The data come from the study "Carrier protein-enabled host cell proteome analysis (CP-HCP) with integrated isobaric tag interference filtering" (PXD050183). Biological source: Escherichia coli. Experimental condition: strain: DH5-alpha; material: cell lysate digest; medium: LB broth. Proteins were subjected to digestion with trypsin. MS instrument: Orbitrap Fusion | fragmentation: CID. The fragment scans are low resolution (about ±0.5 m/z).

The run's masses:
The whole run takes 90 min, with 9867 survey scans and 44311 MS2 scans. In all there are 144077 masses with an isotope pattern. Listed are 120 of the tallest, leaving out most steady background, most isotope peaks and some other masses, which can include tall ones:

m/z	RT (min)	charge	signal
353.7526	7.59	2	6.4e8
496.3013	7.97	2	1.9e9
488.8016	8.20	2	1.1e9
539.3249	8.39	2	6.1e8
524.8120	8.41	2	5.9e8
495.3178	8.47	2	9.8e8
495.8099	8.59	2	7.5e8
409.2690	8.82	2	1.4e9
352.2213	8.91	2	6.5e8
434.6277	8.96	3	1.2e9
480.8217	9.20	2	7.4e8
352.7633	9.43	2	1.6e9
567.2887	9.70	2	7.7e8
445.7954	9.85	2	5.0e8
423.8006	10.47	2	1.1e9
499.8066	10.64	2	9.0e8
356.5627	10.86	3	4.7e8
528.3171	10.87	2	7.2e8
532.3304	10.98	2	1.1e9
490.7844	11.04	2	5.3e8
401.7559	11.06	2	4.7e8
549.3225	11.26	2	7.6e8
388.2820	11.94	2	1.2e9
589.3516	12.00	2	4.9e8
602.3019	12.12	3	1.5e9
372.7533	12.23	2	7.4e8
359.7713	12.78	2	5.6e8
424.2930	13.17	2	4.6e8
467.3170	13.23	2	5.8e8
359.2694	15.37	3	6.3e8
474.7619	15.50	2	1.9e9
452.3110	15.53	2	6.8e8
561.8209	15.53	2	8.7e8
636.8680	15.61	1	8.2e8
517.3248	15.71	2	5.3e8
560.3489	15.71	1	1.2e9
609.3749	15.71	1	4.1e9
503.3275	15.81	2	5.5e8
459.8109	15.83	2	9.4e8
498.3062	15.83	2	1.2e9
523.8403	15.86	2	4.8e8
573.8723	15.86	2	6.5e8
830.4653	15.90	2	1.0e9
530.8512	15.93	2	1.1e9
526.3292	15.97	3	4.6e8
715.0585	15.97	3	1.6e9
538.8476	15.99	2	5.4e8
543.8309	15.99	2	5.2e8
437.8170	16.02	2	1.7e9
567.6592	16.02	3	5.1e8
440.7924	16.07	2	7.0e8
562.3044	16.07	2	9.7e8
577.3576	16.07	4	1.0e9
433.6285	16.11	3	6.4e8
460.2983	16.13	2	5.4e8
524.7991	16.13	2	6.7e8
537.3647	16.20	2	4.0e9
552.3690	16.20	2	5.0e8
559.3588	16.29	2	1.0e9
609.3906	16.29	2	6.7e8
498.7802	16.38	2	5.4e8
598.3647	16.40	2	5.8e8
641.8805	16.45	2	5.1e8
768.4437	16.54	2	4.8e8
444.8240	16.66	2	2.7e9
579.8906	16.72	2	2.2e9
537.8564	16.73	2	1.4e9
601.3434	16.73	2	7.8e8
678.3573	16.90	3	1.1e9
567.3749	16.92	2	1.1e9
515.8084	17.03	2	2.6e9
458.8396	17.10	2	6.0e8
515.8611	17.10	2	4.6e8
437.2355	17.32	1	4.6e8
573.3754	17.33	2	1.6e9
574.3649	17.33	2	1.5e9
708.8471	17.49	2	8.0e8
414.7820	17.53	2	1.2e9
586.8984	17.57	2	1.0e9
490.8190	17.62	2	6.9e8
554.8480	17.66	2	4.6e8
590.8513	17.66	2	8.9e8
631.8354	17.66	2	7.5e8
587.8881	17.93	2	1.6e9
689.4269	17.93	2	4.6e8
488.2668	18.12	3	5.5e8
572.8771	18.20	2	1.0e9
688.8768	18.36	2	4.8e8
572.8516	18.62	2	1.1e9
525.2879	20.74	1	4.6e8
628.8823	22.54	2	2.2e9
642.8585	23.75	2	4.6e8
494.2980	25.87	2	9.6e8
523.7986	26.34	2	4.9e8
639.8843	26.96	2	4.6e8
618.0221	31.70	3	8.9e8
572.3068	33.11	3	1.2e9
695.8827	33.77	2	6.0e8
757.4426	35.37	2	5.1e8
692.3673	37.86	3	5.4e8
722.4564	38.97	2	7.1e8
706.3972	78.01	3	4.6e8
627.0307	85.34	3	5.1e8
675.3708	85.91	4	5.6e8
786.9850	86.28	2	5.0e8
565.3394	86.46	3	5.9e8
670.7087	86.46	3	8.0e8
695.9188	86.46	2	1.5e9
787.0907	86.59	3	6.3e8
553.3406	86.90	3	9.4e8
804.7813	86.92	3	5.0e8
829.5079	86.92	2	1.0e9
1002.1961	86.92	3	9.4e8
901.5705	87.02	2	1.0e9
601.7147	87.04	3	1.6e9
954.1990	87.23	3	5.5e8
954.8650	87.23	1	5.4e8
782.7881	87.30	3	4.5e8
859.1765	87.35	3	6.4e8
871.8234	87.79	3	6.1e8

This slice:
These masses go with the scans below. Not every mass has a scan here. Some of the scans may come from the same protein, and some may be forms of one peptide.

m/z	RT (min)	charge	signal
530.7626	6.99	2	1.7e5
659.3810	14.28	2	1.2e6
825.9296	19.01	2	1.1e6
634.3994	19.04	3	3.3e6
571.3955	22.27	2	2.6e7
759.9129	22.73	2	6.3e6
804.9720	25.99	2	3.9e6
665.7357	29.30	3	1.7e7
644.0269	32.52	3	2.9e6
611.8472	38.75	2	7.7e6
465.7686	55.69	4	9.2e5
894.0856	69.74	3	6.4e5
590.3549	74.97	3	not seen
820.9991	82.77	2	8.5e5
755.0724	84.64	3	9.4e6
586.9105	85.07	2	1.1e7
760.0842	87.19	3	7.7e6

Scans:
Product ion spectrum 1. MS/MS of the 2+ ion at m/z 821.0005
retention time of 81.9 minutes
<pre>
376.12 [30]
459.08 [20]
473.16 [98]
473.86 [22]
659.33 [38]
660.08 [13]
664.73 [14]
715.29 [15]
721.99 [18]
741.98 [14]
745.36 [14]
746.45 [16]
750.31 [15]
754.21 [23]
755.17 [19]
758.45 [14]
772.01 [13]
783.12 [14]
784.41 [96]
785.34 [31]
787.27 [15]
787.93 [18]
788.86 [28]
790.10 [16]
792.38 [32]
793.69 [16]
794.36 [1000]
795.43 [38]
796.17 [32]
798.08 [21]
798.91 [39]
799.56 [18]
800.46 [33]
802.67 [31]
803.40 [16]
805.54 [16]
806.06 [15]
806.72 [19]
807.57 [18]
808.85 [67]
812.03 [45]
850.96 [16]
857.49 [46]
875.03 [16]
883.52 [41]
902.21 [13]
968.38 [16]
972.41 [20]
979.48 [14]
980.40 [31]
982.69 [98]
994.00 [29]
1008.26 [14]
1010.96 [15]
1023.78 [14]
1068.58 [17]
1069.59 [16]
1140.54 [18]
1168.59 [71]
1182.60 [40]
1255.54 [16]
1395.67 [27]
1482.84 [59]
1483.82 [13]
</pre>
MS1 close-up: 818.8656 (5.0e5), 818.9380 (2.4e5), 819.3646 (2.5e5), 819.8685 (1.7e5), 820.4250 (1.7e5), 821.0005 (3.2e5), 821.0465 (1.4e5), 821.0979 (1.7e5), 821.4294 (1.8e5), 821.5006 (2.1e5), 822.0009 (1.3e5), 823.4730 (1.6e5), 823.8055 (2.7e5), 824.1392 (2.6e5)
Plausible peptides:
1. (tmt)-AGTPIDVVWPK(tmt)	near certain, 99%
Source protein: Spermidine/putrescine-binding periplasmic protein (potD, P0AFK9)
Peak assignments: [(376.12, "y1+"), (473.16, "y2+"), (659.33, "y3+"), (758.45, "y4+"), (784.41, "b6+"), (785.34, "b6+ M+1"), (812.03, "parent-H2O++"), (857.49, "y5+"), (883.52, "b7+"), (972.41, "y6+"), (982.69, "b8+"), (1168.59, "b9+"), (1182.60, "y8+")]

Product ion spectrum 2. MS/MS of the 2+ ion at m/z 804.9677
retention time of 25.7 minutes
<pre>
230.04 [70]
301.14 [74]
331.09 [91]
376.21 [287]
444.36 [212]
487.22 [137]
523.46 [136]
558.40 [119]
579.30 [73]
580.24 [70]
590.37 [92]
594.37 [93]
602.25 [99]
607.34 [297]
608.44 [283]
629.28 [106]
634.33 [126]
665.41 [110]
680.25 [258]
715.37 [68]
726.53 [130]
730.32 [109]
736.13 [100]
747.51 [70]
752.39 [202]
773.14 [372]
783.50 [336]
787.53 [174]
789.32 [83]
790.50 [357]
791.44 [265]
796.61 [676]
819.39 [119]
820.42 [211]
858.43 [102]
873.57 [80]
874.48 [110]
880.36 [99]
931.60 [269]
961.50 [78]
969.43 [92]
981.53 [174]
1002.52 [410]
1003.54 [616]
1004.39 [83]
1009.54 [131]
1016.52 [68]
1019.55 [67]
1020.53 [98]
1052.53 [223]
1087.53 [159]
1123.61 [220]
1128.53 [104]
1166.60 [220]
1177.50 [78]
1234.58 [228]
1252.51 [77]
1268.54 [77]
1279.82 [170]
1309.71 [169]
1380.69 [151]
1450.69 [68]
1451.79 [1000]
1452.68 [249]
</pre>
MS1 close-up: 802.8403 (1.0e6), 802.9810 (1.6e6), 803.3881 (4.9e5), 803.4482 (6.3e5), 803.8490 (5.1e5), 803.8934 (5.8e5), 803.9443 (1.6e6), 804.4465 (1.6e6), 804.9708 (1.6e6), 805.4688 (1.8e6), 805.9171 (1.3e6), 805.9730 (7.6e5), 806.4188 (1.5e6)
Plausible peptides:
1. (tmt)-TLYPDAETIK(tmt)	very likely, 95%
Source protein: Spermidine/putrescine-binding periplasmic protein (potD, P0AFK9)
Peak assignments: [(331.09, "b1+"), (376.21, "y1+"), (444.36, "b2+"), (579.30, "a3+"), (590.37, "y3+"), (607.34, "b3+"), (790.50, "y5+"), (819.39, "b5+"), (1002.52, "y7+"), (1019.55, "b7+")]

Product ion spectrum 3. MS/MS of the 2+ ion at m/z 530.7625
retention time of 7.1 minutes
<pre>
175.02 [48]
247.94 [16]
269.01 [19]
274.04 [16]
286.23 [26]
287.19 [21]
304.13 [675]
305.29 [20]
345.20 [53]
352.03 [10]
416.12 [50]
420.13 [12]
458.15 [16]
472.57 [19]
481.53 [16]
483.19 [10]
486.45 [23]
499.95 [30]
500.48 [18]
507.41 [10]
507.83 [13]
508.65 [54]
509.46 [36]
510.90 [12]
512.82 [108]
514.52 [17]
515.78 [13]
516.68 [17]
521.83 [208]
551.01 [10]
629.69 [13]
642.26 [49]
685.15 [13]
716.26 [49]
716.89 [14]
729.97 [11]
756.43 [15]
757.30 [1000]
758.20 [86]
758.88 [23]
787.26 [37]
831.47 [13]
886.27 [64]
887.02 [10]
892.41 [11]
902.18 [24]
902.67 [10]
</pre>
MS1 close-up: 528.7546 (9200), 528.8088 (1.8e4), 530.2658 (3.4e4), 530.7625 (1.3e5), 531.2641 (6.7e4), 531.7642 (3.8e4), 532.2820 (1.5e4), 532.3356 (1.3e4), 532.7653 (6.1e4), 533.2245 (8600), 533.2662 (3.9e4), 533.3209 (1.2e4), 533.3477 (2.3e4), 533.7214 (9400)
Plausible peptides:
1. (tmt)-DAPEDER	near certain, 99%
Source protein: GTP pyrophosphokinase (relA, P0AG22)
Peak assignments: [(175.02, "y1+"), (286.23, "y2-H2O+"), (304.13, "y2+"), (345.20, "b1+"), (416.12, "b2+"), (521.83, "parent-H2O++"), (642.26, "b4+"), (716.26, "y6+"), (757.30, "b5+"), (758.20, "b5+ M+1"), (886.27, "b6+")]

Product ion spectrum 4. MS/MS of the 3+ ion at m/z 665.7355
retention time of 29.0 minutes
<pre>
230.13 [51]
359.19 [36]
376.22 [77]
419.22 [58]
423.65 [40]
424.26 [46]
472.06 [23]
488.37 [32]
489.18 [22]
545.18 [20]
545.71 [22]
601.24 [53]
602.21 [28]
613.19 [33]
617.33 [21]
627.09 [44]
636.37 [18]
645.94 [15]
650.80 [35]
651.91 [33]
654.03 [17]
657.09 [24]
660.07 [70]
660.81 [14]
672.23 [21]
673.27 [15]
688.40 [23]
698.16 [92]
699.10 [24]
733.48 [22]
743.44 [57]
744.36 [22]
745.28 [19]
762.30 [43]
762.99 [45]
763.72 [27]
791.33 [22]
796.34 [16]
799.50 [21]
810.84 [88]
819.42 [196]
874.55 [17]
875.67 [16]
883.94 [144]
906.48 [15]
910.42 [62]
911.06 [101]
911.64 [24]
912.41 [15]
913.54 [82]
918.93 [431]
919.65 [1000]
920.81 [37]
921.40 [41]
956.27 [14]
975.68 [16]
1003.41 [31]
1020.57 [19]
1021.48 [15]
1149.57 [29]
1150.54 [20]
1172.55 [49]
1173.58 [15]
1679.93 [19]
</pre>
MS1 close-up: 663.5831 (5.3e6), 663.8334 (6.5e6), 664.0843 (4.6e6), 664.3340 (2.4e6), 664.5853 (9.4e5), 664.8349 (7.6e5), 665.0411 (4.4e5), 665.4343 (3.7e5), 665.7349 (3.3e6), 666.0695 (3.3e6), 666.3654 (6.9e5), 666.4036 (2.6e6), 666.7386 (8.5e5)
Plausible peptides:
1. (tmt)-EIEAAYNELK(tmt)K(tmt)	near certain, 99%
Source protein: Spermidine/putrescine-binding periplasmic protein (potD, P0AFK9)
Peak assignments: [(376.22, "y1+"), (488.37, "y4++"), (545.18, "y5++"), (601.24, "b3+"), (627.09, "y6++"), (672.23, "b4+"), (698.16, "y8++"), (733.48, "y2+"), (743.44, "b5+"), (744.36, "b5+ M+1"), (762.30, "y9++"), (810.84, "b10++"), (819.42, "y10++"), (906.48, "b6+"), (1003.41, "b7-NH3+"), (1020.57, "b7+"), (1021.48, "b7+ M+1"), (1149.57, "b8+"), (1150.54, "b8+ M+1")]

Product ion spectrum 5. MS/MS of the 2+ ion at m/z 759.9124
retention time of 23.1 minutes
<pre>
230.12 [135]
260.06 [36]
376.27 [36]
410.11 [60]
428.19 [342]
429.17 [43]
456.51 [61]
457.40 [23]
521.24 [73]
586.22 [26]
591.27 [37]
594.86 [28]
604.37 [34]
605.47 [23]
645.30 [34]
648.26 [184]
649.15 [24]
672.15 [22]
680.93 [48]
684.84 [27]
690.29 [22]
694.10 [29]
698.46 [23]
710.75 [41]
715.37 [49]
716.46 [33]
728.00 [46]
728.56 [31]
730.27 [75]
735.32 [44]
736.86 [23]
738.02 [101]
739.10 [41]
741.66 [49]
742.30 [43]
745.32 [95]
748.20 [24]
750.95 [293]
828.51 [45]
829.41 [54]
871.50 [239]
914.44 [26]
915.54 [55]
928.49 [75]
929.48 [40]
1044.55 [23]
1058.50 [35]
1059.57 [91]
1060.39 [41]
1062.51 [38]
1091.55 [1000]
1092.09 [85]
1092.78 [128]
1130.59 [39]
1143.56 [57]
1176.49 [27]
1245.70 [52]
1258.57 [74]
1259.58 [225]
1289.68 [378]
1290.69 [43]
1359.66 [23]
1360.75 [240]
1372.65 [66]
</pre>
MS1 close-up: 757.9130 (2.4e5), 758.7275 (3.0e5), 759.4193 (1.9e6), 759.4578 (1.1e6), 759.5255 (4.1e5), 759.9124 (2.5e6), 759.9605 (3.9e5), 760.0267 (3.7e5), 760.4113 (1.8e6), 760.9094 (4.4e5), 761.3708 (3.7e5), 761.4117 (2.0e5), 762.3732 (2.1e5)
Plausible peptides:
1. (tmt)-QVAETIGYPTPN	likely, 65%
2. something else	long shot, 35%
Source protein: Spermidine/putrescine-binding periplasmic protein (potD, P0AFK9), if the peptide is right
Peak assignments: [(230.12, "y2+"), (410.11, "y4-H2O+"), (428.19, "y4+"), (429.17, "y4+ M+1"), (591.27, "y5+"), (648.26, "y6+"), (649.15, "y6+ M+1"), (750.95, "parent-H2O++"), (871.50, "b6+"), (928.49, "b7+"), (929.48, "b7+ M+1"), (1044.55, "y10-H2O+"), (1062.51, "y10+"), (1091.55, "b8+"), (1143.56, "y11-H2O+"), (1289.68, "b10+"), (1290.69, "b10+ M+1")]

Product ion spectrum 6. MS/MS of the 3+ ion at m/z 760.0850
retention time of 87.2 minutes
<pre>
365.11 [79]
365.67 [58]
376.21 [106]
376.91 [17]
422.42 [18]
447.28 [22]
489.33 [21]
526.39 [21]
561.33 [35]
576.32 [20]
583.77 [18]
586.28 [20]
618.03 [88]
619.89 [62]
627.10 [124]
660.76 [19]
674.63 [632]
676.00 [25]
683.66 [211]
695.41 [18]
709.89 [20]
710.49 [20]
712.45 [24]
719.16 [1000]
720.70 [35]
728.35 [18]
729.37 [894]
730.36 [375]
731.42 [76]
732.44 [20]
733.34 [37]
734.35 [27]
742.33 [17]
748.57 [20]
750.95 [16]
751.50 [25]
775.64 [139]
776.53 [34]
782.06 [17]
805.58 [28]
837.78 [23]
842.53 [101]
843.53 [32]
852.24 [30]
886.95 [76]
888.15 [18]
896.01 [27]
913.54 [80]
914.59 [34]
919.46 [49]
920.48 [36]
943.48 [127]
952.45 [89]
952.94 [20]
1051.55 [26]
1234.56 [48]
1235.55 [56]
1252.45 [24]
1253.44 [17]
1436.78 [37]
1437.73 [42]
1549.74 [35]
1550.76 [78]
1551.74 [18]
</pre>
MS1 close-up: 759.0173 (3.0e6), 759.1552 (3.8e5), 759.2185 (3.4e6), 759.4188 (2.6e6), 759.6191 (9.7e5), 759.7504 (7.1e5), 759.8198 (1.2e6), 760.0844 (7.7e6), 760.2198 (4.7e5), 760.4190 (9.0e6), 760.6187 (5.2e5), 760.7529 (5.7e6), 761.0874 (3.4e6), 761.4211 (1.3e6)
Plausible peptides:
1. (tmt)-EGGIFWMDSLAIPANAK(tmt)	near certain, 99%
Source protein: Spermidine/putrescine-binding periplasmic protein (potD, P0AFK9)
Peak assignments: [(365.11, "y5++"), (376.21, "y1+"), (447.28, "y2+"), (561.33, "y3+"), (586.28, "b4+"), (618.03, "b9-H2O++"), (627.10, "b9++"), (674.63, "b10-H2O++"), (683.66, "b10++"), (712.45, "y5-NH3+"), (719.16, "b11++"), (729.37, "y5+"), (730.36, "y5+ M+1"), (733.34, "b5+"), (775.64, "b12++"), (842.53, "y6+"), (843.53, "y6+ M+1"), (913.54, "y7+"), (914.59, "y7+ M+1"), (919.46, "b6+"), (920.48, "b6+ M+1"), (952.45, "b16++"), (1234.56, "b9-H2O+"), (1252.45, "b9+"), (1253.44, "b9+ M+1"), (1436.78, "b11+"), (1549.74, "b12+")]

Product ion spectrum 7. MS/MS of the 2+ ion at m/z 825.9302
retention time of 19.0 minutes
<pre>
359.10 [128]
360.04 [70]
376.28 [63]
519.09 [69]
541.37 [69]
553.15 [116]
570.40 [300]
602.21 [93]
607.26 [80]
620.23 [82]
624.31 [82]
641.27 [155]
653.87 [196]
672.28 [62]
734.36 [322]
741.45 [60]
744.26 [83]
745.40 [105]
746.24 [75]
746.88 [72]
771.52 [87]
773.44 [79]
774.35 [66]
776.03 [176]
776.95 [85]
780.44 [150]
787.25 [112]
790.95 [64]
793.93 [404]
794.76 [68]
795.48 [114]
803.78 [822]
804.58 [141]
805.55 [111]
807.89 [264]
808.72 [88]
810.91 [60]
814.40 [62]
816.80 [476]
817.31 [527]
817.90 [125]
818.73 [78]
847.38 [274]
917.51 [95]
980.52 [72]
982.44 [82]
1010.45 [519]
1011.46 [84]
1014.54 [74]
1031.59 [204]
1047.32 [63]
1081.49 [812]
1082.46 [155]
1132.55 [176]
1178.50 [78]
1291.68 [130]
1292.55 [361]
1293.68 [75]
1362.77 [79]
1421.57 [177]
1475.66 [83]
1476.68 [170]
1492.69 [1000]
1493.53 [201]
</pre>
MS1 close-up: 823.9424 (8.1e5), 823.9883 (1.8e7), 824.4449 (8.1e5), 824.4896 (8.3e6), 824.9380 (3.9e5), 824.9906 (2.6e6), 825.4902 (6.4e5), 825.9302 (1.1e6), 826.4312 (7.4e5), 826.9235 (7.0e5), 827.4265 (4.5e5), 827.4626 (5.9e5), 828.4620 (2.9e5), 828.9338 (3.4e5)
Plausible peptides:
1. (tmt)-EC(cam)TNIYAPLANR	near certain, 99%
Source protein: GTP pyrophosphokinase (relA, P0AG22)
Peak assignments: [(359.10, "b1+"), (519.09, "b2+"), (553.15, "y5-NH3+"), (570.40, "y5+"), (602.21, "b3-H2O+"), (620.23, "b3+"), (624.31, "y6-NH3+"), (641.27, "y6+"), (734.36, "b4+"), (817.31, "parent-H2O++"), (847.38, "b5+"), (917.51, "y8+"), (982.44, "a6+"), (1010.45, "b6+"), (1011.46, "b6+ M+1"), (1014.54, "y9-NH3+"), (1031.59, "y9+"), (1081.49, "b7+"), (1082.46, "b7+ M+1"), (1132.55, "y10+"), (1178.50, "b8+"), (1291.68, "b9+"), (1292.55, "y11+"), (1293.68, "y11+ M+1"), (1362.77, "b10+"), (1476.68, "b11+")]

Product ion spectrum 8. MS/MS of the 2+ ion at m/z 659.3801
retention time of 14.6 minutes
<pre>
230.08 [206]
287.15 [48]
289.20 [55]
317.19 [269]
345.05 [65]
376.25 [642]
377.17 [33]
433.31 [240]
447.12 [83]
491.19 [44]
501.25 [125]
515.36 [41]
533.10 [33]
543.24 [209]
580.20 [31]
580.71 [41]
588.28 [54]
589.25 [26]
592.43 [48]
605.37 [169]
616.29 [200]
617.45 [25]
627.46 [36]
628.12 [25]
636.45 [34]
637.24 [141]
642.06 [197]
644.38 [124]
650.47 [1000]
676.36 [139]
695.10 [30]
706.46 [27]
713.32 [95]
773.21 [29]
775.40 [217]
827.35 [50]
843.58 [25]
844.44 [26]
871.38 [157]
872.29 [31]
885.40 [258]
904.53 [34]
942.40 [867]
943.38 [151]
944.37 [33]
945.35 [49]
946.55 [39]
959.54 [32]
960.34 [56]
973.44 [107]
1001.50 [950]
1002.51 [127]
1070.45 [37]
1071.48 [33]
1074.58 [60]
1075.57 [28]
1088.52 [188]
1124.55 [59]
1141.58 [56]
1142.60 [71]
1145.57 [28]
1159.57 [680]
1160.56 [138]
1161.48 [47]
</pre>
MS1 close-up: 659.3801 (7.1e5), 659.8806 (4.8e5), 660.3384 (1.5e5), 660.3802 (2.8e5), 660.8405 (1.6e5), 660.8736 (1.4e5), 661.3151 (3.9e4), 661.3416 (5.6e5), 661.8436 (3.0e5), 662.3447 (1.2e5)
Plausible peptides:
1. (tmt)-SPEVANDK(tmt)	near certain, 99%
Source protein: Spermidine/putrescine-binding periplasmic protein (potD, P0AFK9)
Peak assignments: [(289.20, "a1+"), (317.19, "b1+"), (376.25, "y1+"), (377.17, "y1+ M+1"), (491.19, "y2+"), (501.25, "y7++"), (515.36, "a3+"), (543.24, "b3+"), (588.28, "y3-NH3+"), (589.25, "y3-NH3+ M+1"), (605.37, "y3+"), (650.47, "parent-H2O++"), (676.36, "y4+"), (713.32, "b5+"), (775.40, "y5+"), (827.35, "b6+"), (904.53, "y6+"), (942.40, "b7+"), (943.38, "b7+ M+1"), (1001.50, "y7+"), (1002.51, "y7+ M+1")]

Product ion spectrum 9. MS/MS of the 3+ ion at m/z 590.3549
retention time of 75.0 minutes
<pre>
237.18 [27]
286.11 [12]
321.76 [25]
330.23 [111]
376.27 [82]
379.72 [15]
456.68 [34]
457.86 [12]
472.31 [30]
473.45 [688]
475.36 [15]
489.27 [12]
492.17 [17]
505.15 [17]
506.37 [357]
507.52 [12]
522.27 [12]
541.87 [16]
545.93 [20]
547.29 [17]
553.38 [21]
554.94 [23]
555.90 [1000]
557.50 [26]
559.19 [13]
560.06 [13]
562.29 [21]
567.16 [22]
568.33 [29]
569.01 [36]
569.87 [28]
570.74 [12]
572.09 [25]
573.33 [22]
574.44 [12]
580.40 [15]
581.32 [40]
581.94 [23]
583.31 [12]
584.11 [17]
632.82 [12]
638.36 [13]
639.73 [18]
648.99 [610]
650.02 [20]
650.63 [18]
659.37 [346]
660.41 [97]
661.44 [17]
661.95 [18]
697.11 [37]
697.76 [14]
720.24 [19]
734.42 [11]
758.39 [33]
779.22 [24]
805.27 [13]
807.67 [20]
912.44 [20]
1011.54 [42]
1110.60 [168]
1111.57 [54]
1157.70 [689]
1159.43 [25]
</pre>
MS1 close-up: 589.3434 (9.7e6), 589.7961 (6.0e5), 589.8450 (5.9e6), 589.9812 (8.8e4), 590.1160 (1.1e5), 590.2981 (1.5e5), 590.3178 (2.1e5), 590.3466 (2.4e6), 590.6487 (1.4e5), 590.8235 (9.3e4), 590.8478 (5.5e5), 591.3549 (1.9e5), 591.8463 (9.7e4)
Relative to scan 1, this peptide measures about 128.06 Da heavier. Shared peaks include scan 1's y1+, y2+, y3+ and y4+. Moved by the same mass: that scan's b6+ to 912.44 (b7+ here), b7+ to 1011.54 (b8+ here), b8+ to 1110.60 (b9+ here).
Plausible peptides:
1. (tmt)-QAGTPIDVVWPK(tmt)	very likely, 90%
Source protein: Spermidine/putrescine-binding periplasmic protein (potD, P0AFK9)
Peak assignments: [(237.18, "y2++"), (330.23, "a1+ or y3++"), (376.27, "y1+"), (456.68, "b7++"), (473.45, "y2+"), (506.37, "b8++"), (555.90, "b9++"), (648.99, "b10++"), (659.37, "y3+"), (660.41, "y3+ M+1"), (758.39, "y4+"), (912.44, "b7+"), (1011.54, "b8+"), (1110.60, "b9+"), (1111.57, "b9+ M+1")]

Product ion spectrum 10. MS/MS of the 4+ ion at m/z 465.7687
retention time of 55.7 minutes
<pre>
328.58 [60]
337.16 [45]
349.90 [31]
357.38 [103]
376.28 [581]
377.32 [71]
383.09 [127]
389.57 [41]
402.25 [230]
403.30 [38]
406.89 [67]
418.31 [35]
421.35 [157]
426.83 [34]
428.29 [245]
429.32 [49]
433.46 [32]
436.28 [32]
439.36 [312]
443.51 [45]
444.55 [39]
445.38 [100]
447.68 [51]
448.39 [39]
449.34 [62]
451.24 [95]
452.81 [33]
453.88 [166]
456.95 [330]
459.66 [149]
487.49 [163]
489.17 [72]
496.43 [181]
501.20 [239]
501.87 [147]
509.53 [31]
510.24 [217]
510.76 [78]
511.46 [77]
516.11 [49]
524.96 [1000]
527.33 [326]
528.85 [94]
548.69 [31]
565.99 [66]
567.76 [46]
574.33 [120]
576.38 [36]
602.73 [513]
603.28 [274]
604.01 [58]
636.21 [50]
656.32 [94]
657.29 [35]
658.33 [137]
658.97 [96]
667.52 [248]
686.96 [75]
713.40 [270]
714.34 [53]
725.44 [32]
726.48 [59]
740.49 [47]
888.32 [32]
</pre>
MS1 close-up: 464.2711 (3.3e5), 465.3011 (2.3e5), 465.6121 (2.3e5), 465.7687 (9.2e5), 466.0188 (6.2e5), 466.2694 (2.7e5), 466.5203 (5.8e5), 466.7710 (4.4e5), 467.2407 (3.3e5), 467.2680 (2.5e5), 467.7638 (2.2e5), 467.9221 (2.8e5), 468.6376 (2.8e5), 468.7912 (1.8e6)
Plausible peptides:
1. (tmt)-VVVEGVGNLMHHIAR	near certain, 99%
Source protein: GTP pyrophosphokinase (relA, P0AG22)
Peak assignments: [(402.25, "y11+++"), (428.29, "b2+"), (429.32, "b2+ M+1"), (439.36, "y7++"), (445.38, "y12+++"), (496.43, "y8++ or y4+"), (524.96, "y9++"), (527.33, "b3+"), (574.33, "y10++"), (602.73, "y11++"), (656.32, "b4+"), (657.29, "b4+ M+1"), (658.33, "y12-H2O++"), (667.52, "y12++"), (713.40, "b5+"), (714.34, "b5+ M+1")]

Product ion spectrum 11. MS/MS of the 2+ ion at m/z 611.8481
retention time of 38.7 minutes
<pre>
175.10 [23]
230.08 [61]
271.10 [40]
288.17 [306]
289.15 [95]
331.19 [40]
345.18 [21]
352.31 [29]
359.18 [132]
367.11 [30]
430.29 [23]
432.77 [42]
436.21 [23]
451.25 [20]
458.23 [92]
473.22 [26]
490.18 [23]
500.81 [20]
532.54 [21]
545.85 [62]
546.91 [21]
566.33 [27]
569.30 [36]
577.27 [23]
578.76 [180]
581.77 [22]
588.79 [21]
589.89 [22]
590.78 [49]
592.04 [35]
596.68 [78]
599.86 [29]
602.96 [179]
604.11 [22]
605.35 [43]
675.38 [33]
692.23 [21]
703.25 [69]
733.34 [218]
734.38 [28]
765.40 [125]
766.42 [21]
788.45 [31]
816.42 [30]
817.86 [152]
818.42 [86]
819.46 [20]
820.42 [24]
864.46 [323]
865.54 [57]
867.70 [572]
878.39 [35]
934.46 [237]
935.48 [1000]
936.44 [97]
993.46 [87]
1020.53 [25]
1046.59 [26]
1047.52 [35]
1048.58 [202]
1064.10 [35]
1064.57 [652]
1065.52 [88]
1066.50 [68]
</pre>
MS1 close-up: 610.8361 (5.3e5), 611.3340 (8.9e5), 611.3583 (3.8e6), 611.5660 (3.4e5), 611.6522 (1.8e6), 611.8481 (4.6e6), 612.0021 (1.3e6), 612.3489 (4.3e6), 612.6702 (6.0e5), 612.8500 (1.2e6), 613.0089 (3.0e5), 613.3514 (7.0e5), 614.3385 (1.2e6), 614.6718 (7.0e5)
Plausible peptides:
1. (tmt)-EVFQMALR	near certain, 99%
Source protein: Spermidine/putrescine-binding periplasmic protein (potD, P0AFK9)
Peak assignments: [(175.10, "y1+"), (271.10, "y2-NH3+"), (288.17, "y2+"), (331.19, "a1+"), (359.18, "y3+ or b1+"), (430.29, "a2+"), (458.23, "b2+"), (473.22, "y4-NH3+"), (490.18, "y4+"), (577.27, "a3+"), (602.96, "parent-H2O++"), (605.35, "b3+"), (733.34, "b4+"), (734.38, "b4+ M+1"), (765.40, "y6+"), (766.42, "y6+ M+1"), (864.46, "y7+"), (865.54, "y7+ M+1"), (935.48, "b6+"), (936.44, "b6+ M+1"), (1020.53, "a7+"), (1048.58, "b7+")]

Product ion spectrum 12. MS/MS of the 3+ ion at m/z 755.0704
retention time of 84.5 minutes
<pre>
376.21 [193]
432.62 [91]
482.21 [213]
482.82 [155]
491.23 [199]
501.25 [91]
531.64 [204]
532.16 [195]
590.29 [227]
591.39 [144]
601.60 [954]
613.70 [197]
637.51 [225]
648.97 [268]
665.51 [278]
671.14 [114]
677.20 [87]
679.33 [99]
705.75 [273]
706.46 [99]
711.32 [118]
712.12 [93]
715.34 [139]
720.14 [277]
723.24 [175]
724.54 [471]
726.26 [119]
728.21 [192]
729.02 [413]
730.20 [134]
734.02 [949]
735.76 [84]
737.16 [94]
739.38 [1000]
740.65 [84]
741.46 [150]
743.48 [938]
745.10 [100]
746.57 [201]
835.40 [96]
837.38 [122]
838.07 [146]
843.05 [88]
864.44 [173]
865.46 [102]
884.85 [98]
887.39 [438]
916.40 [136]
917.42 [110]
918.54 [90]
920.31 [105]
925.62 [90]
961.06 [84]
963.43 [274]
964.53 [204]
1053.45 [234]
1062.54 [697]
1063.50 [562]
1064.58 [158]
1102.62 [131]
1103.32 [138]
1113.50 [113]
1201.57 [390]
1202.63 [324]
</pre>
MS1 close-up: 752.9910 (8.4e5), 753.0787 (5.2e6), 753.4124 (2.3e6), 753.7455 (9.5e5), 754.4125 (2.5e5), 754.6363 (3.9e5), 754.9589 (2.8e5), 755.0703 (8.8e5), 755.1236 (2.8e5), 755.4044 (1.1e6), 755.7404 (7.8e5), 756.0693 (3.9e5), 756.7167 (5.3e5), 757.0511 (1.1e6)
Plausible peptides:
1. (tmt)-DGAYDLVVPSTYYVDK(tmt)	very likely, 90%
Source protein: Spermidine/putrescine-binding periplasmic protein (potD, P0AFK9)
Peak assignments: [(376.21, "y1+"), (491.23, "y2+"), (531.64, "b8++"), (590.29, "y3+"), (601.60, "y8++"), (837.38, "b13++"), (864.44, "b6+"), (865.46, "b6+ M+1"), (887.39, "b14++"), (916.40, "y5+"), (963.43, "b7+"), (964.53, "b7+ M+1"), (1062.54, "b8+"), (1063.50, "b8+ M+1"), (1201.57, "y8+"), (1202.63, "y8+ M+1")]

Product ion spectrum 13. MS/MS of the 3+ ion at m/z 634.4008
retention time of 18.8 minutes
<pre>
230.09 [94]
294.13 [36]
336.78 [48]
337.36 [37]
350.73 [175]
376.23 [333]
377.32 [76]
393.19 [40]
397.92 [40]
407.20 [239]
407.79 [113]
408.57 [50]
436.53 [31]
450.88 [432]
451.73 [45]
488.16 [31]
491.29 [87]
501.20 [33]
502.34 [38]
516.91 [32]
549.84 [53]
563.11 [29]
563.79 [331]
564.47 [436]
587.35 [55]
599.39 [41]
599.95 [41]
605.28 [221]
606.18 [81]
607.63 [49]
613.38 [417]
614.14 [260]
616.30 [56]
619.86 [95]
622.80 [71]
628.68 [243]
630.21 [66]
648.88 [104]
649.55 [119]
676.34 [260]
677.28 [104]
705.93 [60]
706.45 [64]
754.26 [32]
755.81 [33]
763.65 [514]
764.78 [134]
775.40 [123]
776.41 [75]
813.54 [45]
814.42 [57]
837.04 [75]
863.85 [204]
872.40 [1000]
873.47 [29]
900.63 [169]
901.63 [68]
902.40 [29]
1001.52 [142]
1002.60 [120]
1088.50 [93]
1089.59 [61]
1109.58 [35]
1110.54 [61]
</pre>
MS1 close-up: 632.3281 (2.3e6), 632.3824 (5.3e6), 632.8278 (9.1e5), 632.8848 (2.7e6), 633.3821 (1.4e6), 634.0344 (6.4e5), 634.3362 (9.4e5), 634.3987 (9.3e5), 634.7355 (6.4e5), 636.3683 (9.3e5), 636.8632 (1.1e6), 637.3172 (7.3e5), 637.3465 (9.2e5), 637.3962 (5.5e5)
Against scan 8, the neutral mass is about 583.43 Da heavier. Recurring here: that scan's y1+, y2+, y3+, y4+, y5+, y7+ and y7++. Shifted by that mass: that scan's b1+ to 900.63 (b4+ here).
Plausible peptides:
1. (tmt)-K(tmt)LLSPEVANDK(tmt)	near certain, 99%
Source protein: Spermidine/putrescine-binding periplasmic protein (potD, P0AFK9)
Peak assignments: [(350.73, "b2++"), (376.23, "y1+"), (377.32, "y1+ M+1"), (407.20, "b3++"), (450.88, "b4++"), (491.29, "y2+"), (501.20, "y7++"), (563.79, "b6++"), (587.35, "b1+"), (605.28, "y3+"), (606.18, "y3+ M+1"), (613.38, "b7++"), (628.68, "parent-H2O+++"), (648.88, "b8++ or y10-H2O++"), (676.34, "y4+"), (677.28, "y4+ M+1"), (705.93, "b9++"), (763.65, "b10++"), (775.40, "y5+"), (776.41, "y5+ M+1"), (813.54, "b3+"), (900.63, "b4+"), (901.63, "b4+ M+1"), (1001.52, "y7+"), (1088.50, "y8+"), (1089.59, "y8+ M+1")]

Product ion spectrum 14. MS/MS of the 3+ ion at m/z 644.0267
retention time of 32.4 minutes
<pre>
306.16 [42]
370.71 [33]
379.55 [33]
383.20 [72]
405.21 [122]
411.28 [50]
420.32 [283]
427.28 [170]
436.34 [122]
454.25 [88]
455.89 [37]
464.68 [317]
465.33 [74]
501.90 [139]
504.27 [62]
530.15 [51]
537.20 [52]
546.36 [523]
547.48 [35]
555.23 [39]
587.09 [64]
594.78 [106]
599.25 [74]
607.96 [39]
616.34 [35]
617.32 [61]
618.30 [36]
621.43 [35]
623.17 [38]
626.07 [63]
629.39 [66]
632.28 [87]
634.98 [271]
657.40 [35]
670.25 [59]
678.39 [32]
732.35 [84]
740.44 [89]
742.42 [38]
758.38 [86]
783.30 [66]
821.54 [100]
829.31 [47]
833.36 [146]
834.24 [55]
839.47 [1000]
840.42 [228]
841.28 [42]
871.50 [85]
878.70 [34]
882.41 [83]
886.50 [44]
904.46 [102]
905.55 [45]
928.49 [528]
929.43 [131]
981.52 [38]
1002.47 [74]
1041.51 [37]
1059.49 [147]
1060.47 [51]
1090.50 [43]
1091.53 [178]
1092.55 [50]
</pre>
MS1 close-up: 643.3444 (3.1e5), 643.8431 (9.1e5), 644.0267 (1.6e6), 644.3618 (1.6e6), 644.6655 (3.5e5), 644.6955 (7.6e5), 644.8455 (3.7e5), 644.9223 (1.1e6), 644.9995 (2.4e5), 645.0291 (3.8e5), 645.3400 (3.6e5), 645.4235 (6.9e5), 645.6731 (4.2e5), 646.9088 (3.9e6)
Plausible peptides:
1. (tmt)-QVAETIGYPTPNLAAR	very likely, 90%
Source protein: Spermidine/putrescine-binding periplasmic protein (potD, P0AFK9)
Peak assignments: [(420.32, "y8++"), (436.34, "b6++"), (464.68, "b7++"), (501.90, "y9++"), (530.15, "y10++"), (546.36, "b8++"), (594.78, "b9++"), (657.40, "b4+"), (740.44, "b5-H2O+"), (742.42, "y7+"), (758.38, "b5+"), (839.47, "y8+"), (840.42, "y8+ M+1"), (871.50, "b6+"), (928.49, "b7+"), (929.43, "b7+ M+1"), (1002.47, "y9+"), (1041.51, "y10-H2O+"), (1059.49, "y10+"), (1060.47, "y10+ M+1"), (1091.53, "b8+"), (1092.55, "b8+ M+1")]

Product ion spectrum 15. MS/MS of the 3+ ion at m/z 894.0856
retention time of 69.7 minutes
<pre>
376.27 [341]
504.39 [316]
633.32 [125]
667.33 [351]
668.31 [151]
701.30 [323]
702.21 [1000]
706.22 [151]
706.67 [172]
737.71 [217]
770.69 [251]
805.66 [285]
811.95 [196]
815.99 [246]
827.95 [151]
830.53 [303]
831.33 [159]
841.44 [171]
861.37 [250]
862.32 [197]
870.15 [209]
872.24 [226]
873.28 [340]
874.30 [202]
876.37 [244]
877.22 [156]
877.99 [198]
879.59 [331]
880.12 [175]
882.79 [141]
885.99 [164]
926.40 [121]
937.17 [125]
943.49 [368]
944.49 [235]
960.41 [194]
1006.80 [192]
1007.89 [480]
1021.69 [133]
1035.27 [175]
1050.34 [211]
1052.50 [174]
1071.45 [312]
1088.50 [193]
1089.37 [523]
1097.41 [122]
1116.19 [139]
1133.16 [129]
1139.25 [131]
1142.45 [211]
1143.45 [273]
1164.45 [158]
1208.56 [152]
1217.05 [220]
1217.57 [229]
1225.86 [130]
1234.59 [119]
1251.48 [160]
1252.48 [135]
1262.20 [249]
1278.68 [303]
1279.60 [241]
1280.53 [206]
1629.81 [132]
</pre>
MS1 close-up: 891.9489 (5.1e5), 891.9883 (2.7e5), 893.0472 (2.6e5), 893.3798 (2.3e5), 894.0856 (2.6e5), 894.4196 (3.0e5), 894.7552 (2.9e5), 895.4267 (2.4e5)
Plausible peptides:
1. NGEWQNDVGAASSIYEEYYQK(tmt)	near certain, 99%
Source protein: Spermidine/putrescine-binding periplasmic protein (potD, P0AFK9)
Peak assignments: [(376.27, "y1+"), (504.39, "y2+"), (667.33, "y3+"), (668.31, "y3+ M+1"), (701.30, "a6+"), (805.66, "y11++"), (830.53, "y4+"), (831.33, "y4+ M+1"), (861.37, "b16++"), (943.49, "b8+"), (944.49, "b8+ M+1"), (1007.89, "b18++"), (1071.45, "b10+"), (1088.50, "y6+"), (1089.37, "b19++"), (1097.41, "y17++"), (1142.45, "b11+"), (1234.59, "y7-NH3+"), (1251.48, "y7+"), (1252.48, "y7+ M+1")]

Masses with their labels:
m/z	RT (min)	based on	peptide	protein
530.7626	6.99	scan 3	(tmt)-DAPEDER	relA
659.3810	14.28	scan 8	(tmt)-SPEVANDK(tmt)	potD
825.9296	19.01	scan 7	(tmt)-EC(cam)TNIYAPLANR	relA
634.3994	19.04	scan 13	(tmt)-K(tmt)LLSPEVANDK(tmt)	potD
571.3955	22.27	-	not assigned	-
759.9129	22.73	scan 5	(tmt)-QVAETIGYPTPN (uncertain)	potD, if the peptide is right
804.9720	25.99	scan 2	(tmt)-TLYPDAETIK(tmt)	potD
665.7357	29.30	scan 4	(tmt)-EIEAAYNELK(tmt)K(tmt)	potD
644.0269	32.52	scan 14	(tmt)-QVAETIGYPTPNLAAR	potD
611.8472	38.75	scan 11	(tmt)-EVFQMALR	potD
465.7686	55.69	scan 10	(tmt)-VVVEGVGNLMHHIAR	relA
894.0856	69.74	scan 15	NGEWQNDVGAASSIYEEYYQK(tmt)	potD
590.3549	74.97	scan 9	(tmt)-QAGTPIDVVWPK(tmt)	potD
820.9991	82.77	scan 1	(tmt)-AGTPIDVVWPK(tmt)	potD
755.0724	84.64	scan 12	(tmt)-DGAYDLVVPSTYYVDK(tmt)	potD
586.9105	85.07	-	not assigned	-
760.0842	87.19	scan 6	(tmt)-EGGIFWMDSLAIPANAK(tmt)	potD

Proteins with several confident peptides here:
- Scans 1, 2, 4, 6, 8, 9, 11, 12, 13, 14 and 15: 11 peptides of Spermidine/putrescine-binding periplasmic protein (potD, P0AFK9). These scans cover residues 74-89, 171-178, 191-201, 238-266 and 286-343 of its 348 residues. Scan 5 may belong here too.
- Scans 3, 7 and 10: 3 peptides of GTP pyrophosphokinase (relA, P0AG22). These scans cover residues 165-171, 177-188 and 597-611 of its 744 residues.